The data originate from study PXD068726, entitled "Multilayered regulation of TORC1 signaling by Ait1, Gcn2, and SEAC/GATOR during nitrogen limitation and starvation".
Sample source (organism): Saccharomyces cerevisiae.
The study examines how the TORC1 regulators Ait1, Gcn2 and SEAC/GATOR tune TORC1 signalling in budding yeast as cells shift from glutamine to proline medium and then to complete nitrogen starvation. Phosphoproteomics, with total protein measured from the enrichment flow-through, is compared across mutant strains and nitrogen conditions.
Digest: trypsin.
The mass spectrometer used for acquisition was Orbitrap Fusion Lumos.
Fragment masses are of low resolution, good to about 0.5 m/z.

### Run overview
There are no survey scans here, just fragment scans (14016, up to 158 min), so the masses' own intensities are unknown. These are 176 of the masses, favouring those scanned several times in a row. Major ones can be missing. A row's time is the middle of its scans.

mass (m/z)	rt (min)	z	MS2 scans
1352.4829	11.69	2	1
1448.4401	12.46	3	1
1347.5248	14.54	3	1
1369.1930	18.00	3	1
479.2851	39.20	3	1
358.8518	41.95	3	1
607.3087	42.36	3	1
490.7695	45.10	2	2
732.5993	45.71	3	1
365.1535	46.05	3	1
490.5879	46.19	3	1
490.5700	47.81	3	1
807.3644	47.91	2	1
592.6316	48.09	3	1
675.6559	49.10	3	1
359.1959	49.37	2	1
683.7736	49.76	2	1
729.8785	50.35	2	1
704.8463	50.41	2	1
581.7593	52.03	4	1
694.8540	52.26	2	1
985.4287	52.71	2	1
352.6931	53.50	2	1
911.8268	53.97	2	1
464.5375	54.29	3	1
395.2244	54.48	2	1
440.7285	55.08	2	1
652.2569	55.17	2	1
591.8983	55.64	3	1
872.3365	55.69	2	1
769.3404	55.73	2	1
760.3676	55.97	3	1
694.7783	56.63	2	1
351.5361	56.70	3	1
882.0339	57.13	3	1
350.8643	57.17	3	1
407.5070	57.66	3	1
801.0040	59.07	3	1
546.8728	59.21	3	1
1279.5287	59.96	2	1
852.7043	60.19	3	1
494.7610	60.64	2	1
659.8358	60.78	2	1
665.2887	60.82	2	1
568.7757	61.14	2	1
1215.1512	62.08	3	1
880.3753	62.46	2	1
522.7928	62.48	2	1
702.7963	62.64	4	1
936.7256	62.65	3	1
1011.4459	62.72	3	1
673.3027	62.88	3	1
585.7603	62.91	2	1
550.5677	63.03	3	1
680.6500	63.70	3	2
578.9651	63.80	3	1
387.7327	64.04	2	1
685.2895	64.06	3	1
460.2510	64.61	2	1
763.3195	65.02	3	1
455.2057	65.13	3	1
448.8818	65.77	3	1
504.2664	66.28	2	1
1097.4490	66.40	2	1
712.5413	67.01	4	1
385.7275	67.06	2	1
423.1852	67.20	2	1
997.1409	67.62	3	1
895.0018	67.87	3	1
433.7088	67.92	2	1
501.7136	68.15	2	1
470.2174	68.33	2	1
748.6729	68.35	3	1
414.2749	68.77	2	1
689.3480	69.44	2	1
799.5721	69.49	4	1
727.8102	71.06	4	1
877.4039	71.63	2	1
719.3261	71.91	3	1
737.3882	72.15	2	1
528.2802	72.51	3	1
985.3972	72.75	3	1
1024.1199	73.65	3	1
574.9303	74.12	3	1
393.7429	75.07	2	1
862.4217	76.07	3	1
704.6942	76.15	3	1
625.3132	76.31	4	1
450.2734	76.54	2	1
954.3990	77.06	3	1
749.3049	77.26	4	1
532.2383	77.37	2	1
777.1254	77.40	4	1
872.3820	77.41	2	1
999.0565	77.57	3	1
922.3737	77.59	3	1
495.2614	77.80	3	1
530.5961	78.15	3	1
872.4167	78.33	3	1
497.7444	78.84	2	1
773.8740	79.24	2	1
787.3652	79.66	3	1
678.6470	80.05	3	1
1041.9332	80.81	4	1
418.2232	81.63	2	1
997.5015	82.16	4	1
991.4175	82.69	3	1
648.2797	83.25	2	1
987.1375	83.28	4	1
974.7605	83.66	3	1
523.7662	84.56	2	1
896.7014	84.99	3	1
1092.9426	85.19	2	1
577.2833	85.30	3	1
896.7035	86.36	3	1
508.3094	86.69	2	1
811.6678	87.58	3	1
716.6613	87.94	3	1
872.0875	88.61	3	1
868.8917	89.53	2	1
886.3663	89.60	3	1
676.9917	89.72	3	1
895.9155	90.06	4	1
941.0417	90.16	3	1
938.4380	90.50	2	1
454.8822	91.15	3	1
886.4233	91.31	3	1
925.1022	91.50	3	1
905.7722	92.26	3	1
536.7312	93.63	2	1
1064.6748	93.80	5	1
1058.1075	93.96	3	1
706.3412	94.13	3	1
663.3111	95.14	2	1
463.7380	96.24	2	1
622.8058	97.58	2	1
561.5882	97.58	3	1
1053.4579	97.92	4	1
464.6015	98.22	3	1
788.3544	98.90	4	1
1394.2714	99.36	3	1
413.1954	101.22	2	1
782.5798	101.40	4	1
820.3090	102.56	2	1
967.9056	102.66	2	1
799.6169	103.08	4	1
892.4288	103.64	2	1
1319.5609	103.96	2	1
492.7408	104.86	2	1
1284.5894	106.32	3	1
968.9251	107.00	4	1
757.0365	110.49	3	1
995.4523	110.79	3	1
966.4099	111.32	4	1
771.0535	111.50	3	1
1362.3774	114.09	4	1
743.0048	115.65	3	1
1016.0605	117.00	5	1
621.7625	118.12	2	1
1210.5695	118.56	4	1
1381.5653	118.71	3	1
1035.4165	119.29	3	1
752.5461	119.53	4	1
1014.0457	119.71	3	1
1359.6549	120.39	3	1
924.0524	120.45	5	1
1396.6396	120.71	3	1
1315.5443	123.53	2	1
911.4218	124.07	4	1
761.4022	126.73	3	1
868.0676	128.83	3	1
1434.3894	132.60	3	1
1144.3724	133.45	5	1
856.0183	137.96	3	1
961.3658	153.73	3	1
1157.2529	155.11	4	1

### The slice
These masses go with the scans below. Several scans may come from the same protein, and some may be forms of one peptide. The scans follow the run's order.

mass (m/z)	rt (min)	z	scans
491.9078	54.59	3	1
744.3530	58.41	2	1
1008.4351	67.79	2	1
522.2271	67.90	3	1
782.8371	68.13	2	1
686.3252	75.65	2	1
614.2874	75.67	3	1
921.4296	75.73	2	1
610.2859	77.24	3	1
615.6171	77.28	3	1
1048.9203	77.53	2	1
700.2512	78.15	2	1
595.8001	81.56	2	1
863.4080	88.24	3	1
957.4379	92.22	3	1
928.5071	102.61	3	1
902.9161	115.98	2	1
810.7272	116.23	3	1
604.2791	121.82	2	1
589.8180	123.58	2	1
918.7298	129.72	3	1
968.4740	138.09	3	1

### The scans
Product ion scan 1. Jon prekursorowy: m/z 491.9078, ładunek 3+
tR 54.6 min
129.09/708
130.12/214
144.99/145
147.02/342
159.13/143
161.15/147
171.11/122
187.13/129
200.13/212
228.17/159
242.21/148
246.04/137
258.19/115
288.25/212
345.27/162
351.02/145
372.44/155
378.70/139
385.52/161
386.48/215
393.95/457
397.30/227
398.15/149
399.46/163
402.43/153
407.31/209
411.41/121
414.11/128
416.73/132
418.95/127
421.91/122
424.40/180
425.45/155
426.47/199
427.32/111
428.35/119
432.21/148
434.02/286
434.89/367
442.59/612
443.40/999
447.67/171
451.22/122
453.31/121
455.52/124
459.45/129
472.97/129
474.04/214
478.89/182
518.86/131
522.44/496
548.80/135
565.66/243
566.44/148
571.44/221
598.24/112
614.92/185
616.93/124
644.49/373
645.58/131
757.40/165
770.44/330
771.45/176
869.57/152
First choice: SGTSSSVSLRS(+79.97)PTK
Probability correct: 50%
Also possible: SGTSSSVS(+79.97)LRSPTK, probability 35%; SGTSSSVSLRSPT(+79.97)K, probability 15%
Protein: SNF1-activating kinase 1 (SAK1, P38990)
Peak identities under the best match: 147.02 is y1+; 345.27 is y3+; 434.89 is y7++; 571.44 is y10++; 614.92 is y11++; 144.99 is b2+; 246.04 is b3+; 129.09 is y1-H2O+; 869.57 is y8-H3PO4+; 522.44 is y10-H3PO4++; 228.17 is b3-H2O+; 459.45 is precursor-H3PO4+++

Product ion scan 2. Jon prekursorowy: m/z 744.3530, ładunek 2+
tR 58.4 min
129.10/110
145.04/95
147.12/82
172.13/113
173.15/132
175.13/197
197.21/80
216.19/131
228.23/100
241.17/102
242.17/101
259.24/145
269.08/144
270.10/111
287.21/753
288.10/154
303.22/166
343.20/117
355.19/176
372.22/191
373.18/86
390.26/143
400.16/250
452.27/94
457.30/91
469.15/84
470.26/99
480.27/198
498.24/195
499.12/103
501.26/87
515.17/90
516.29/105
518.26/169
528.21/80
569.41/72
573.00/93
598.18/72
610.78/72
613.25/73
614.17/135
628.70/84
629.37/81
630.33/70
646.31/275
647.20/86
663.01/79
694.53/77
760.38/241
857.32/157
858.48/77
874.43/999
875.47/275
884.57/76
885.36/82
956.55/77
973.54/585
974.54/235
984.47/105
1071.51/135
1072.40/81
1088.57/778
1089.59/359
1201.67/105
First choice: N(+0.98)GNLDVNNQQSQR
Probability correct: 90%
Also possible: NGN(+0.98)LDVNNQQSQR, probability 10%
Protein: Serine/threonine-protein kinase GIN4 (GIN4, Q12263)
Peak identities under the best match: 175.13 is y1+; 303.22 is y2+; 390.26 is y3+; 518.26 is y4+; 646.31 is y5+; 760.38 is y6+; 874.43 is y7+; 973.54 is y8+; 1088.57 is y9+; 1201.67 is y10+; 173.15 is b2+; 287.21 is b3+; 400.16 is b4+; 515.17 is b5+; 614.17 is b6+; 501.26 is y4-NH3+; 629.37 is y5-NH3+; 956.55 is y8-NH3+; 1071.51 is y9-NH3+; 269.08 is b3-H2O+; 498.24 is b5-NH3+; 145.04 is a2+; 259.24 is a3+; 372.22 is a4+ or y3-H2O+; 647.20 is y5+ 13C; 875.47 is y7+ 13C; 974.54 is y8+ 13C; 1072.40 is y9-NH3+ 13C; 1089.59 is y9+ 13C

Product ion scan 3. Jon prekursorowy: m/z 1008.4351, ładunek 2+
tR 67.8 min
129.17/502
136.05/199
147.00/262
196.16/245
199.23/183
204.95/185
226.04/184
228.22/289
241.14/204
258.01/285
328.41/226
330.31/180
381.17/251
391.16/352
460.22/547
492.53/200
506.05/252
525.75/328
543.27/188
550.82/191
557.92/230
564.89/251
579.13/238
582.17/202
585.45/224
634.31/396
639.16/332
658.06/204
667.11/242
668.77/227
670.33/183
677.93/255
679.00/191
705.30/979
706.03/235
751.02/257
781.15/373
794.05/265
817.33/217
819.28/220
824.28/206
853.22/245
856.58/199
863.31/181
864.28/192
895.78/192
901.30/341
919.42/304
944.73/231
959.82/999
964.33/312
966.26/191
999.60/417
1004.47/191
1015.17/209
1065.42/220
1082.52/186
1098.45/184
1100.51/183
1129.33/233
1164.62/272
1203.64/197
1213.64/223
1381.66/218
First choice: KDTDS(+79.97)ENNITIAQDDEK
Probability correct: 90%
Also possible: KDT(+79.97)DSENNITIAQDDEK, probability 5%
Protein: Uridine permease (FUI1, P38196)
Peak identities under the best match: 147.00 is y1+; 391.16 is y3+; 506.05 is y4+; 634.31 is y5+; 705.30 is y6+; 919.42 is y8+; 460.22 is b4+; 129.17 is y1-H2O+; 226.04 is b2-H2O+; 853.22 is b7-NH3+; 966.26 is b8-H2O+; 1100.51 is b10-H3PO4+; 550.82 is b10-H3PO4++; 1213.64 is b11-H3PO4+; 959.82 is precursor-H3PO4++; 999.60 is precursor-H2O++

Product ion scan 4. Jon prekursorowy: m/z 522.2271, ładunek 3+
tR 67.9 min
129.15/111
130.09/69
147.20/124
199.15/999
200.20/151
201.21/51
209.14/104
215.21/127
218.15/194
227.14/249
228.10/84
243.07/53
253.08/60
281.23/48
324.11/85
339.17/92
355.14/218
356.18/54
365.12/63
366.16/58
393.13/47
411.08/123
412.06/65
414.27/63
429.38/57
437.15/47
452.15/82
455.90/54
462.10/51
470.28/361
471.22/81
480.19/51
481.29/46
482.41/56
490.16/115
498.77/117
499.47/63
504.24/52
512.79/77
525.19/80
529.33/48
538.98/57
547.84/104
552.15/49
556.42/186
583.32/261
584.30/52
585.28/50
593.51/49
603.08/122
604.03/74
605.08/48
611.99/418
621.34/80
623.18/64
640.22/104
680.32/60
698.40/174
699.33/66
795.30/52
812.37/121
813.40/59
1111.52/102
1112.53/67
First choice: LIEDS(+79.97)DNDIDHAK
Probability correct: 99%
Also possible: -
Protein: 60S ribosome subunit biogenesis protein NOP8 (NOP8, Q08287)
Peak identities: 147.20 is y1+; 218.15 is y2+; 355.14 is y3+; 470.28 is y4+; 583.32 is y5+; 698.40 is y6+; 812.37 is y7+; 547.84 is y9++; 227.14 is b2+; 129.15 is y1-H2O+; 680.32 is y6-H2O+; 498.77 is y9-H3PO4++; 1111.52 is y10-H3PO4+; 556.42 is y10-H3PO4++; 209.14 is b2-H2O+; 339.17 is b3-NH3+; 499.47 is b9-H3PO4++; 199.15 is a2+; 452.15 is y4-H2O+ or y12-H3PO4+++; 584.30 is y5+ 13C; 699.33 is y6+ 13C; 813.40 is y7+ 13C

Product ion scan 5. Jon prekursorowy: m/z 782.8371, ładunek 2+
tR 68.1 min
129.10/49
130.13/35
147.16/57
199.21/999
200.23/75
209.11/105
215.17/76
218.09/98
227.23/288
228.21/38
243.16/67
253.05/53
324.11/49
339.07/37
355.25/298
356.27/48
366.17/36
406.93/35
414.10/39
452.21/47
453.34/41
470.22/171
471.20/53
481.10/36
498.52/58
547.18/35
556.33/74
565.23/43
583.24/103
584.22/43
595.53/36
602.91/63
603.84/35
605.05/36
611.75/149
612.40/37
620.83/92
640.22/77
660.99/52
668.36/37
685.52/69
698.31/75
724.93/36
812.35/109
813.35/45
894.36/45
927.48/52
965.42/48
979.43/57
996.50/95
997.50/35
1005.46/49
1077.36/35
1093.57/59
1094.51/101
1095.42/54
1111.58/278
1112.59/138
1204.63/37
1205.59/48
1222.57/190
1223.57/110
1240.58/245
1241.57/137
The same neutral mass as scan 4, in a different charge state and at about the same time. Shared peaks include that scan's b2+, y1+, y2+, y3+, y4+, y5+, y6+ and y7+.
First choice: LIEDS(+79.97)DNDIDHAK
Probability correct: 99%
Also possible: -
Protein: 60S ribosome subunit biogenesis protein NOP8 (NOP8, Q08287)
Peak identities: 147.16 is y1+; 218.09 is y2+; 355.25 is y3+; 470.22 is y4+; 583.24 is y5+; 698.31 is y6+; 812.35 is y7+; 927.48 is y8+; 1094.51 is y9+; 227.23 is b2+; 471.20 is b4+; 1095.42 is b9+; 129.10 is y1-H2O+; 452.21 is y4-H2O+; 565.23 is y5-H2O+; 996.50 is y9-H3PO4+; 1111.58 is y10-H3PO4+; 556.33 is y10-H3PO4++; 1240.58 is y11-H3PO4+; 620.83 is y11-H3PO4++; 209.11 is b2-H2O+; 199.21 is a2+; 584.22 is y5+ 13C; 813.35 is y7+ 13C; 1112.59 is y10-H3PO4+ 13C; 1241.57 is y11-H3PO4+ 13C

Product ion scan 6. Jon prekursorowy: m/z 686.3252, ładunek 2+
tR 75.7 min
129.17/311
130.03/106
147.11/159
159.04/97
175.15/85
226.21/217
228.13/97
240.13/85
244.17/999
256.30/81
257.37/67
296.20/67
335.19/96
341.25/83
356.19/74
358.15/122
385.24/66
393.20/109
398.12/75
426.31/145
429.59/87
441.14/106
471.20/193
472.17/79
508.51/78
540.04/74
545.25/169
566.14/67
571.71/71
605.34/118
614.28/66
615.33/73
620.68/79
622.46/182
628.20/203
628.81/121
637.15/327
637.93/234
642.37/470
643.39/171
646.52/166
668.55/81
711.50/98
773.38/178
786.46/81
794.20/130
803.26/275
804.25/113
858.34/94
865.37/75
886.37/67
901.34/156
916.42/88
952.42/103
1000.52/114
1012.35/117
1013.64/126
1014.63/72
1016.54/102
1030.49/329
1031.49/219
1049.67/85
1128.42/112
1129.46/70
First choice: RVST(+79.97)FDDLNPK
Probability correct: 50%
Also possible: RVS(+79.97)TFDDLNPK, probability 50%
Protein: High-affinity potassium transport protein (TRK1, P12685)
Peak identities under the best match: 147.11 is y1+; 244.17 is y2+; 358.15 is y3+; 471.20 is y4+; 256.30 is b2+; 786.46 is b6+; 901.34 is b7+; 1128.42 is b9+; 226.21 is y2-H2O+; 341.25 is y3-NH3+; 1012.35 is y8-NH3+; 426.31 is b4-H3PO4+; 916.42 is b8-H3PO4+; 1030.49 is b9-H3PO4+; 129.17 is a1+; 228.13 is a2+; 637.15 is precursor-H3PO4++; 472.17 is y4+ 13C; 1031.49 is b9-H3PO4+ 13C; 1129.46 is b9+ 13C

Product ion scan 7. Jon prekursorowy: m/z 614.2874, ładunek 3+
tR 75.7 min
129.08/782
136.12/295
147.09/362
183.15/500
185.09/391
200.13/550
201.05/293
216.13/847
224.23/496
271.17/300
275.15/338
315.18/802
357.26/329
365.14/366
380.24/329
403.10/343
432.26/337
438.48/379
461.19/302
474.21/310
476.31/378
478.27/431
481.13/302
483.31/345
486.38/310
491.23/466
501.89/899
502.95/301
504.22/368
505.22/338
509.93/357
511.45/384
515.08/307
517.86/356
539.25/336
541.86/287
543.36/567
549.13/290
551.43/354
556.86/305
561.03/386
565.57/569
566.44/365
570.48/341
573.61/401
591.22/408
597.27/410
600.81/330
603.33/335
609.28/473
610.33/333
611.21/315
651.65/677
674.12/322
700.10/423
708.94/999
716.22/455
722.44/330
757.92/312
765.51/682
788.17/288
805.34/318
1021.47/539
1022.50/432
First choice: S(+79.97)NSGPIAITDNAETDKK
Probability correct: 85%
Also possible: SNS(+79.97)GPIAITDNAETDKK, probability 10%
Protein: High-affinity potassium transport protein (TRK1, P12685)
Peak identities under the best match: 147.09 is y1+; 275.15 is y2+; 491.23 is y4+; 805.34 is y7+; 1021.47 is y9+; 511.45 is y9++; 603.33 is y11++; 136.12 is b3-H3PO4++; 461.19 is b9++ or y8++; 1022.50 is y9+ 13C

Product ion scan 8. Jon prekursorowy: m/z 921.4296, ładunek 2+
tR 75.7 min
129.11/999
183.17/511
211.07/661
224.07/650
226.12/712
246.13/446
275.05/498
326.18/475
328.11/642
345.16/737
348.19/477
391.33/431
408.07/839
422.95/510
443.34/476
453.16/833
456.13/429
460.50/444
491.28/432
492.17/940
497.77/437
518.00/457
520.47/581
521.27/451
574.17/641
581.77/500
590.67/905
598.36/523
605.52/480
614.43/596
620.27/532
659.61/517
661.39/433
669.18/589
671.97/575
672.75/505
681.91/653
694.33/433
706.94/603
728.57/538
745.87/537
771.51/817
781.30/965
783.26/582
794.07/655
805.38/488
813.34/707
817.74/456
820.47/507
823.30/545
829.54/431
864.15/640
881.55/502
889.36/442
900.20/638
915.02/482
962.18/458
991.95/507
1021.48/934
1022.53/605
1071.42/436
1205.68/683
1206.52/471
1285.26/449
First choice: S(+79.97)NSGPIAITDNAETDKK picked at isotope +1
Probability correct: 50%
Also possible: SNS(+79.97)GPIAITDNAETDKK picked at isotope +1, probability 45%
Protein: High-affinity potassium transport protein (TRK1, P12685)
Peak identities under the best match: 275.05 is y2+; 491.28 is y4+; 620.27 is y5+; 805.38 is y7+; 1021.48 is y9+; 1205.68 is y11+; 820.47 is b8+; 129.11 is y1-H2O+; 328.11 is b4-H3PO4+; 408.07 is b4-H2O+; 1022.53 is y9+ 13C; 1206.52 is y11+ 13C

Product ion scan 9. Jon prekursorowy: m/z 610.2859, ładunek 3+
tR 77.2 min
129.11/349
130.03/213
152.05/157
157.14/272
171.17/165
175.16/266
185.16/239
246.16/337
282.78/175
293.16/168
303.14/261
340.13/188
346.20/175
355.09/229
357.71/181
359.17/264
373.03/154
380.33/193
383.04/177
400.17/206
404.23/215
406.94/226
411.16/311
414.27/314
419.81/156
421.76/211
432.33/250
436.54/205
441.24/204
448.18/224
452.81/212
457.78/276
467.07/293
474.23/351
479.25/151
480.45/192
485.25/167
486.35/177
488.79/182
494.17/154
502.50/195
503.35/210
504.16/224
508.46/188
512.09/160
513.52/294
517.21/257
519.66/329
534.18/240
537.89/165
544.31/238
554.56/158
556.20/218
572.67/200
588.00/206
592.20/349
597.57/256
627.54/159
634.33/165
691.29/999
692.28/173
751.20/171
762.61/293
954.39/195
First choice: S(+79.97)PTKSSATNLAGMAEGAR
Probability correct: 35%
Also possible: SPT(+79.97)KSSATNLAGMAEGAR, probability 20%; SPTKS(+79.97)SATNLAGMAEGAR, probability 15%; SPTKSSAT(+79.97)NLAGMAEGAR, probability 10%; another sequence or form, probability 20%
Protein: SNF1-activating kinase 1 (SAK1, P38990)
Peak identities under the best match: 175.16 is y1+; 246.16 is y2+; 303.14 is y3+; 432.33 is y4+; 503.35 is y5+; 634.33 is y6+; 691.29 is y7+; 494.17 is b4+; 954.39 is b9+; 534.18 is b10++; 157.14 is y1-H2O+; 414.27 is y4-H2O+; 485.25 is b10-H3PO4++ or y5-H2O+; 692.28 is y7+ 13C

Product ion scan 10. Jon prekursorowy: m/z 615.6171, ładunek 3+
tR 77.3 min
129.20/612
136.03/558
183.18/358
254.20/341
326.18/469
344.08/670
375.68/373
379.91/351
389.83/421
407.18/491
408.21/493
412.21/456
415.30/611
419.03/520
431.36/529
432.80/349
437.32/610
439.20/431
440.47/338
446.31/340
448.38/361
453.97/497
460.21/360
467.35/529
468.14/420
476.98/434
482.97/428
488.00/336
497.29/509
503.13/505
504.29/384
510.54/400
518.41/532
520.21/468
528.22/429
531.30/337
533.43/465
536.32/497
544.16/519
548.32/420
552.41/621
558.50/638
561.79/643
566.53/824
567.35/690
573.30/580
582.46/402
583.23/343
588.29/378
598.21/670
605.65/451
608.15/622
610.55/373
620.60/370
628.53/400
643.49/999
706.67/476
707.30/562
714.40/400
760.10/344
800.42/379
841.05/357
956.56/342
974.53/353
First choice: S(+79.97)PTKSSATNLAGM(+15.99)AEGAR
Probability correct: 70%
Also possible: SPTKS(+79.97)SATNLAGM(+15.99)AEGAR, probability 5%; another sequence or form, probability 25%
Protein: SNF1-activating kinase 1 (SAK1, P38990), if the peptide is right
Peak identities under the best match: 707.30 is y7+; 446.31 is y9++; 598.21 is b12++; 800.42 is b16++; 503.13 is y5+ or y10++

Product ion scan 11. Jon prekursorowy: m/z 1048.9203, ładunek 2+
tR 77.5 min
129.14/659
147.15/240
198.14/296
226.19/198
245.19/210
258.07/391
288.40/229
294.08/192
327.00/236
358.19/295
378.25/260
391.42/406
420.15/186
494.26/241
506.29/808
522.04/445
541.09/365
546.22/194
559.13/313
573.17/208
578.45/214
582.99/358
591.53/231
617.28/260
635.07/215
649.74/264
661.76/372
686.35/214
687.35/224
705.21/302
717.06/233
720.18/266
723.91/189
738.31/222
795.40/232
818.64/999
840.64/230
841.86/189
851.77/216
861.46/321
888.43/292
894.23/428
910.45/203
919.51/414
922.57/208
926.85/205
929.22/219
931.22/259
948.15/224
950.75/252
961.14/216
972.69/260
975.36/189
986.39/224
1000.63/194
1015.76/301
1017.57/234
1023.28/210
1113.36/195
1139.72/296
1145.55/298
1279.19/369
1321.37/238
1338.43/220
First choice: KDT(+79.97)DS(+79.97)ENNITIAQDDEK picked at isotope +1
Probability correct: 98%
Also possible: -
Protein: Uridine permease (FUI1, P38196)
Peak identities: 147.15 is y1+; 391.42 is y3+; 506.29 is y4+; 705.21 is y6+; 818.64 is y7+; 919.51 is y8+; 129.14 is y1-H2O+; 617.28 is y5-NH3+; 226.19 is b2-H2O+; 738.31 is b6-H3PO4+; 926.85 is y15++ or b16-H3PO4++

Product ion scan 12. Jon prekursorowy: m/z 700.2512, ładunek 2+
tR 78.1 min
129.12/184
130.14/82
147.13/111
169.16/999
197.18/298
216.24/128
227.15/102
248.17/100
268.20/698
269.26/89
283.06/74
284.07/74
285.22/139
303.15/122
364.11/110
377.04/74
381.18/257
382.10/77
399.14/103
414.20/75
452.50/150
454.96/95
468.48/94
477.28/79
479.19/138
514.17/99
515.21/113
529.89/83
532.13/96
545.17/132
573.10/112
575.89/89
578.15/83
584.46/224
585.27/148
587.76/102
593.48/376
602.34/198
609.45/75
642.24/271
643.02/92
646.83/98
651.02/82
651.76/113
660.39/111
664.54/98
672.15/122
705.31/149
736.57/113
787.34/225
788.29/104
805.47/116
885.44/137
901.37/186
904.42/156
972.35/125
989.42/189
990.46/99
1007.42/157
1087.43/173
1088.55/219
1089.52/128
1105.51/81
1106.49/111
First choice: PVSDS(+79.97)GFDNSS(+79.97)K
Probability correct: 45%
Also possible: PVSDS(+79.97)GFDNS(+79.97)SK, probability 25%; PVS(+79.97)DSGFDNSS(+79.97)K, probability 15%; PVS(+79.97)DSGFDNS(+79.97)SK, probability 10%
Protein: Uridine permease (FUI1, P38196)
Peak identities under the best match: 147.13 is y1+; 515.21 is y4+; 602.34 is y10++; 197.18 is b2+; 284.07 is b3+; 399.14 is b4+; 885.44 is b8+; 129.12 is y1-H2O+; 216.24 is y2-H3PO4+; 303.15 is y3-H3PO4+; 532.13 is y5-H3PO4+; 1105.51 is y10-H3PO4+; 593.48 is y10-H2O++; 381.18 is b4-H2O+; 787.34 is b8-H3PO4+; 901.37 is b9-H3PO4+; 169.16 is a2+; 382.10 is b4-H2O+ 13C; 788.29 is b8-H3PO4+ 13C

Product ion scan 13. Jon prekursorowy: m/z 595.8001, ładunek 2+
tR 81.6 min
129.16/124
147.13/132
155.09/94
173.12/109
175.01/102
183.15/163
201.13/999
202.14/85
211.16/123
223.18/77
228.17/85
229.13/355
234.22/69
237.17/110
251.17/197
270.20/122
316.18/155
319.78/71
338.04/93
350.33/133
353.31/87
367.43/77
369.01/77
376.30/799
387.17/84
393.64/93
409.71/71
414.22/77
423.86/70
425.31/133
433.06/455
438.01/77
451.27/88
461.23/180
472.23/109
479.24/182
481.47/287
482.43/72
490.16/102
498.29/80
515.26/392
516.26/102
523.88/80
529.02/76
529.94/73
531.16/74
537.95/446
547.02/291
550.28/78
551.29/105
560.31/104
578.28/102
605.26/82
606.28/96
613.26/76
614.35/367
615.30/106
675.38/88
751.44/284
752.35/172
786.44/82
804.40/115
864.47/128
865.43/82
First choice: EVLHVKADS(+79.97)L
Probability correct: 99%
Also possible: -
Protein: Plasma membrane iron permease (FTR1, P40088)
Peak identities: 414.22 is y3+; 613.26 is y5+; 425.31 is y7++; 229.13 is b2+; 479.24 is b4+; 578.28 is b5+; 316.18 is y3-H3PO4+; 387.17 is y4-H3PO4+; 515.26 is y5-H3PO4+; 614.35 is y6-H3PO4+; 751.44 is y7-H3PO4+; 376.30 is y7-H3PO4++; 864.47 is y8-H3PO4+; 433.06 is y8-H3PO4++; 211.16 is b2-H2O+; 461.23 is b4-H2O+; 560.31 is b5-H2O+; 451.27 is a4+; 550.28 is a5+; 201.13 is a2+ or y2-H3PO4+; 547.02 is precursor-H3PO4++; 516.26 is y5-H3PO4+ 13C; 615.30 is y6-H3PO4+ 13C; 752.35 is y7-H3PO4+ 13C; 865.43 is y8-H3PO4+ 13C

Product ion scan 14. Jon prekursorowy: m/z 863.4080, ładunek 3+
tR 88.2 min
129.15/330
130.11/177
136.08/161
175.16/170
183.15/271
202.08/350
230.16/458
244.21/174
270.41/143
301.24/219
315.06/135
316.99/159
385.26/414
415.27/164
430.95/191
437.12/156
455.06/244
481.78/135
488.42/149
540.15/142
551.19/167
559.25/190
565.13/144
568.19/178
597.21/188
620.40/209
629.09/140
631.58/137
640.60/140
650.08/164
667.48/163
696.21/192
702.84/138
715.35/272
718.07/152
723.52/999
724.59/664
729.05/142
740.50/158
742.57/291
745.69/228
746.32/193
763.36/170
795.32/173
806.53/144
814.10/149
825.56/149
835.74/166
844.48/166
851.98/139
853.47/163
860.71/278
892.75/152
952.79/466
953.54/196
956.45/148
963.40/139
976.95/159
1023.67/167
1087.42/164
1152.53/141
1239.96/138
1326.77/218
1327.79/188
First choice: SAVVSGSSRMSC(+57.02)VARSGGAGGGAC(+57.02)GFR
Probability correct: 90%
Also possible: -
Peak identities: 175.16 is y1+; 270.41 is y4++; 667.48 is y6+; 814.10 is y17++; 481.78 is b10++; 763.36 is y8-H2O+; 230.16 is a3+

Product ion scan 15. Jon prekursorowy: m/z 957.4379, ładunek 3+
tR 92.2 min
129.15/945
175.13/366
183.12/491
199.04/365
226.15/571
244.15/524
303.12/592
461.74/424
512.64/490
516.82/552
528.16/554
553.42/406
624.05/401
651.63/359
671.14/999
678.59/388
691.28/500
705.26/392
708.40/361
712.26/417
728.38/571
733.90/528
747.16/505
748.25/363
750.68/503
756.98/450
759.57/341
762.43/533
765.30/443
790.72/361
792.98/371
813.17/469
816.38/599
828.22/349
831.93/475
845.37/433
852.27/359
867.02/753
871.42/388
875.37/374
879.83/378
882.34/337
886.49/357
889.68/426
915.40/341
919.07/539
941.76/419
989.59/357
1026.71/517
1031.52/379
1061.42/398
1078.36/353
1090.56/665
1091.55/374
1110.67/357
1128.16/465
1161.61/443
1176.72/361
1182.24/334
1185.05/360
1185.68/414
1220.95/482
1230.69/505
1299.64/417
First choice: SGTSSSVSLRS(+79.97)PTKS(+79.97)SATNLAGMAEGAR
Probability correct: 15%
Also possible: SGTSSSVSLRS(+79.97)PTKSS(+79.97)ATNLAGMAEGAR, probability 15%; SGTSSSVSLRS(+79.97)PT(+79.97)KSSATNLAGMAEGAR, probability 10%; another sequence or form, probability 60%
Protein: SNF1-activating kinase 1 (SAK1, P38990), if the peptide is right
Peak identities under the best match: 175.13 is y1+; 303.12 is y3+; 691.28 is y7+; 762.43 is y8+; 875.37 is y9+; 989.59 is y10+; 1090.56 is y11+; 1161.61 is y12+; 708.40 is y14++; 871.42 is y17++; 728.38 is b14++; 941.76 is b18++; 1031.52 is b11-H3PO4+; 1091.55 is y11+ 13C

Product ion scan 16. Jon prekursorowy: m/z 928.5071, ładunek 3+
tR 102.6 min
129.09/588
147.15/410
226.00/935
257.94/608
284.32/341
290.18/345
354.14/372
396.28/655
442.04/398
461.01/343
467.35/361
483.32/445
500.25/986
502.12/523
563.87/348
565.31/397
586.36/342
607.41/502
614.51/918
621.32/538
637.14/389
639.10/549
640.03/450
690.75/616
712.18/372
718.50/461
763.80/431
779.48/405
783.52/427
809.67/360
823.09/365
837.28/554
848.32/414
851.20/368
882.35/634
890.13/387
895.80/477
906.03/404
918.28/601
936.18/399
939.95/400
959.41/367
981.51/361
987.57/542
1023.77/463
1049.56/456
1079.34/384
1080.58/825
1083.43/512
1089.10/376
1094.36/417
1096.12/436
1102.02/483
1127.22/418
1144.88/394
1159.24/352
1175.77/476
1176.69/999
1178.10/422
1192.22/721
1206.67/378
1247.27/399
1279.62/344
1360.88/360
First choice: LGRS(+79.97)PVFSGVTNQPSPIRPVLPQQK picked at isotope +1
Probability correct: 95%
Also possible: -
Protein: SNF1-activating kinase 1 (SAK1, P38990)
Peak identities: 147.15 is y1+; 500.25 is y4+; 809.67 is y7+; 1175.77 is y10+; 981.51 is b9+; 1080.58 is b10+; 987.57 is b18++; 396.28 is b4-H3PO4+; 895.80 is precursor-H3PO4+++

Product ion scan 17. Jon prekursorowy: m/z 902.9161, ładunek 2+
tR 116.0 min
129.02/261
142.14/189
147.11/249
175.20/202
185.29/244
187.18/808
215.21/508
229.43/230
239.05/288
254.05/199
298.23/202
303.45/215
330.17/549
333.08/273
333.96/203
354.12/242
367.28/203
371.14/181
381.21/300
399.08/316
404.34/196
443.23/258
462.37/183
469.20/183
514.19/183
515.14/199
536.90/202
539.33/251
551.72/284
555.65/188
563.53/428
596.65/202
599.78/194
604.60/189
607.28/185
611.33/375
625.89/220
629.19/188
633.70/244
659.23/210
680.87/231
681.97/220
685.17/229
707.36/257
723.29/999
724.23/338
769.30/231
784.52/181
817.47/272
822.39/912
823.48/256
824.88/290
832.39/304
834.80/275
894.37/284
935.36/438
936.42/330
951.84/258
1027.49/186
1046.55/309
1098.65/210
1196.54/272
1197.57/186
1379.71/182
First choice: ITIDS(+79.97)PYLVC(+57.02)TEGEK
Probability correct: 99%
Also possible: -
Protein: Ribosome assembly factor MRT4 (MRT4, P33201)
Peak identities: 147.11 is y1+; 333.08 is y3+; 462.37 is y4+; 563.53 is y5+; 723.29 is y6+; 822.39 is y7+; 935.36 is y8+; 1098.65 is y9+; 215.21 is b2+; 443.23 is b4+; 707.36 is b6+; 129.02 is y1-H2O+; 1379.71 is y12-H3PO4+; 187.18 is a2+; 724.23 is y6+ 13C; 823.48 is y7+ 13C; 936.42 is y8+ 13C

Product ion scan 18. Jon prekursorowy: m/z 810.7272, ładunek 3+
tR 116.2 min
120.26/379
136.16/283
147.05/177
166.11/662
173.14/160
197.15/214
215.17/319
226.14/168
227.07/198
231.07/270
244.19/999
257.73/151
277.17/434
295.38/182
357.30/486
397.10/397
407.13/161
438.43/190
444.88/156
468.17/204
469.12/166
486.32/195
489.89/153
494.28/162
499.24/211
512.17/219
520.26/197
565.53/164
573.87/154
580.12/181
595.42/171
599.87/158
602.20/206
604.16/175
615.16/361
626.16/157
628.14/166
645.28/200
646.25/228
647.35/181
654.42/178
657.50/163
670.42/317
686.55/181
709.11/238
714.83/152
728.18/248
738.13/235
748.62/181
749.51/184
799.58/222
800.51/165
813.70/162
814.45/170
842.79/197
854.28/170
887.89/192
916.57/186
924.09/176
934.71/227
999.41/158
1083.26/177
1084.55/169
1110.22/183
First choice: LSEERVVS(+79.97)DSNDGYESLILPK
Probability correct: 75%
Also possible: LSEERVVSDS(+79.97)NDGYESLILPK, probability 15%
Protein: Serine/threonine-protein kinase GIN4 (GIN4, Q12263)
Peak identities under the best match: 147.05 is y1+; 244.19 is y2+; 357.30 is y3+; 670.42 is y6+; 799.58 is y7+; 615.16 is b5+; 226.14 is y2-H2O+; 1110.22 is y20-H3PO4++; 499.24 is b9-H3PO4++; 1084.55 is b10-H3PO4+; 599.87 is b11-H3PO4++; 657.50 is b12-H3PO4++; 173.14 is a2+; 136.16 is immonium Y

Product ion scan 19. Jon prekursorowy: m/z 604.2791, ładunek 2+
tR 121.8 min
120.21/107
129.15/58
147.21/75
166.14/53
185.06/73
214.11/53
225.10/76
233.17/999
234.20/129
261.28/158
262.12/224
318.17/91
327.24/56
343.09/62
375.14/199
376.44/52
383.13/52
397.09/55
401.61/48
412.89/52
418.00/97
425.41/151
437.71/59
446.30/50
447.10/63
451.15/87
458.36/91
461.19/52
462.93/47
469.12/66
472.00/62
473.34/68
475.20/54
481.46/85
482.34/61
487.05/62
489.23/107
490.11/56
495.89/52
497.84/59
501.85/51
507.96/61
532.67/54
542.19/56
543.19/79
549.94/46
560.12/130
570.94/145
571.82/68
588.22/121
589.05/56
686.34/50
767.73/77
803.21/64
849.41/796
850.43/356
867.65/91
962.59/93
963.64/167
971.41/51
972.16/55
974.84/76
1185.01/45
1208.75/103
First choice: FLGSS(+79.97)FNIDK
Probability correct: 60%
Also possible: FLGS(+79.97)SFNIDK, probability 40%
Protein: Serine/threonine-protein kinase GIN4 (GIN4, Q12263)
Peak identities under the best match: 147.21 is y1+; 262.12 is y2+; 375.14 is y3+; 489.23 is y4+; 261.28 is b2+; 318.17 is b3+; 129.15 is y1-H2O+; 849.41 is y8-H3PO4+; 425.41 is y8-H3PO4++; 962.59 is y9-H3PO4+; 233.17 is a2+; 850.43 is y8-H3PO4+ 13C

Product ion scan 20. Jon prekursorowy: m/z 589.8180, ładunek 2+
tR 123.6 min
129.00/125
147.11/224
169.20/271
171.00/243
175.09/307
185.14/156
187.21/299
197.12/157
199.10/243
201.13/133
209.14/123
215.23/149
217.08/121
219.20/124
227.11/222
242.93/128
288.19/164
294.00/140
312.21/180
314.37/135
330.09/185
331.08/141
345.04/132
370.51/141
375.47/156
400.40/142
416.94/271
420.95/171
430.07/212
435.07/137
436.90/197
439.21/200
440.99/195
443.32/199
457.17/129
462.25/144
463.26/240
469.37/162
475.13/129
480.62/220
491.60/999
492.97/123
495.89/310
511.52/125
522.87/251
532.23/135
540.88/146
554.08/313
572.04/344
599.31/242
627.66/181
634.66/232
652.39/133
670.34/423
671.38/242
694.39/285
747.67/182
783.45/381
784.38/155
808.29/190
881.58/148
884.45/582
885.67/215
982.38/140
First choice: VPTLAS(+79.97)LEIR
Probability correct: 99%
Also possible: -
Protein: High-affinity potassium transport protein (TRK1, P12685)
Peak identities: 175.09 is y1+; 288.19 is y2+; 881.58 is y7+; 982.38 is y8+; 197.12 is b2+; 599.31 is y5-H3PO4+; 670.34 is y6-H3PO4+; 783.45 is y7-H3PO4+; 884.45 is y8-H3PO4+; 169.20 is a2+; 491.60 is y8++ or y9-H3PO4++; 671.38 is y6-H3PO4+ 13C; 784.38 is y7-H3PO4+ 13C

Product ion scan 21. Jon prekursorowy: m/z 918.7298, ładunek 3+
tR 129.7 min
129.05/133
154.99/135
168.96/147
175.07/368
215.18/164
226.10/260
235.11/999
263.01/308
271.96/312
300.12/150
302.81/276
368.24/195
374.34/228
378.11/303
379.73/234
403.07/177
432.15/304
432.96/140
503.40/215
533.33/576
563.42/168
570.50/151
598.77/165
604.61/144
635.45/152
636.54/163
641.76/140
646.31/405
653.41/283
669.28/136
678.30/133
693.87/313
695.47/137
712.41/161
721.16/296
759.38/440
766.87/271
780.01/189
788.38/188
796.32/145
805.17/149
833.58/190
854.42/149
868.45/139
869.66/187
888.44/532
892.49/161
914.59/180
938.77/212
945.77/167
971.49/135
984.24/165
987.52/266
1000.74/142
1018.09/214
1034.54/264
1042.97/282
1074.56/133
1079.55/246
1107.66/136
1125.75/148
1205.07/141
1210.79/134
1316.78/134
First choice: DFDFDKPM(+15.99)TLNDS(+79.97)DEELLTEQR
Probability correct: 55%
Also possible: DFDFDKPM(+15.99)T(+79.97)LNDSDEELLTEQR, probability 45%
Protein: 60S ribosome subunit biogenesis protein NOP8 (NOP8, Q08287)
Peak identities under the best match: 175.07 is y1+; 432.15 is y3+; 533.33 is y4+; 646.31 is y5+; 759.38 is y6+; 888.44 is y7+; 263.01 is b2+; 378.11 is b3+; 235.11 is a2+

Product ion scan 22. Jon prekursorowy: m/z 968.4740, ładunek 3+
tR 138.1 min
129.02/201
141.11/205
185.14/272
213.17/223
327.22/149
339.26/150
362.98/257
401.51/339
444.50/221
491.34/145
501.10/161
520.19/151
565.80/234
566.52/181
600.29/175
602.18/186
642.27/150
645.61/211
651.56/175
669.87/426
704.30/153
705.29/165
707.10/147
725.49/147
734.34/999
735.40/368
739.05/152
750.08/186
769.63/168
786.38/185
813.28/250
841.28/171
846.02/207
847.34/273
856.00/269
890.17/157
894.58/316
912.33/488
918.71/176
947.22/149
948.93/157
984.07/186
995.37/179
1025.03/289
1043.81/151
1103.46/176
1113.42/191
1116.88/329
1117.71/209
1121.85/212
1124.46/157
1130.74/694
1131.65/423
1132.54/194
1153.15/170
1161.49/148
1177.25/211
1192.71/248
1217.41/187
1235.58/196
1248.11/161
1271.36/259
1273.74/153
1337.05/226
First choice: AVFNTGNVSGTSIVGSTT(+79.97)PDALPYGIER
Probability correct: 45%
Also possible: AVFNTGNVSGTSIVGST(+79.97)TPDALPYGIER, probability 15%; AVFNTGNVS(+79.97)GTSIVGSTTPDALPYGIER, probability 10%; AVFNTGNVSGTSIVGS(+79.97)TTPDALPYGIER, probability 5%; another sequence or form, probability 25%
Protein: Serine/threonine-protein kinase GIN4 (GIN4, Q12263), if the peptide is right
Peak identities under the best match: 734.34 is y6+; 847.34 is y7+; 918.71 is y8+; 1130.74 is y10+; 565.80 is y10++; 704.30 is b7+; 786.38 is b8-NH3+; 735.40 is y6+ 13C; 1131.65 is y10+ 13C

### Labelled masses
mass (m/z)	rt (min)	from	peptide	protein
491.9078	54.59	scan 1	SGTSSSVSLRS(+79.97)PTK (site uncertain)	SAK1
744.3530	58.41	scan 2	N(+0.98)GNLDVNNQQSQR (site uncertain)	GIN4
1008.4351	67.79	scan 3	KDTDS(+79.97)ENNITIAQDDEK (site uncertain)	FUI1
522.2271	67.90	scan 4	LIEDS(+79.97)DNDIDHAK	NOP8
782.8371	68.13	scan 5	LIEDS(+79.97)DNDIDHAK	NOP8
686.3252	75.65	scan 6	RVST(+79.97)FDDLNPK (site uncertain)	TRK1
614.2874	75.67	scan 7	S(+79.97)NSGPIAITDNAETDKK (site uncertain)	TRK1
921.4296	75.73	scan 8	S(+79.97)NSGPIAITDNAETDKK picked at isotope +1 (site uncertain)	TRK1
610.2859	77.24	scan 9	S(+79.97)PTKSSATNLAGMAEGAR (site uncertain)	SAK1
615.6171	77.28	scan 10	S(+79.97)PTKSSATNLAGM(+15.99)AEGAR (uncertain)	SAK1, if the peptide is right
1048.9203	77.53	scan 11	KDT(+79.97)DS(+79.97)ENNITIAQDDEK picked at isotope +1	FUI1
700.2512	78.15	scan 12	PVSDS(+79.97)GFDNSS(+79.97)K (site uncertain)	FUI1
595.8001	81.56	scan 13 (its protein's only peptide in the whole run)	EVLHVKADS(+79.97)L	FTR1 (rests on one peptide)
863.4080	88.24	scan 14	SAVVSGSSRMSC(+57.02)VARSGGAGGGAC(+57.02)GFR	-
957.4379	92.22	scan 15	SGTSSSVSLRS(+79.97)PTKS(+79.97)SATNLAGMAEGAR (only a guess)	SAK1, if the peptide is right
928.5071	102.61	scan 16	LGRS(+79.97)PVFSGVTNQPSPIRPVLPQQK picked at isotope +1	SAK1
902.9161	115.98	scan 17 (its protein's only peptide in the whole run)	ITIDS(+79.97)PYLVC(+57.02)TEGEK	MRT4 (rests on one peptide)
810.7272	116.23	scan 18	LSEERVVS(+79.97)DSNDGYESLILPK (site uncertain)	GIN4
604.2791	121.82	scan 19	FLGSS(+79.97)FNIDK (site uncertain)	GIN4
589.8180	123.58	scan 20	VPTLAS(+79.97)LEIR	TRK1
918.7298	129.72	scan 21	DFDFDKPM(+15.99)TLNDS(+79.97)DEELLTEQR (site uncertain)	NOP8
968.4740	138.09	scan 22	AVFNTGNVSGTSIVGSTT(+79.97)PDALPYGIER (only a guess)	GIN4, if the peptide is right

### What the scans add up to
- Scans 1, 9 and 16: 3 peptides of SNF1-activating kinase 1 (SAK1, P38990). These scans cover residues 26-53 and 656-680 of its 1142 residues. Scans 10 and 15 may belong here too.
- Scans 2, 18 and 19: 3 peptides of Serine/threonine-protein kinase GIN4 (GIN4, Q12263). These scans cover residues 716-725, 743-763 and 832-844 of its 1142 residues. Scan 22 may belong here too.
- Scans 3, 11 and 12: 2 peptides of Uridine permease (FUI1, P38196). These scans cover residues 2-13 and 52-68 of its 639 residues.
- Scans 4, 5 and 21: 2 peptides of 60S ribosome subunit biogenesis protein NOP8 (NOP8, Q08287). These scans cover residues 256-277 and 366-378 of its 484 residues.
- Scans 6, 7, 8 and 20: 3 peptides of High-affinity potassium transport protein (TRK1, P12685). These scans cover residues 10-19, 412-428 and 447-457 of its 1235 residues.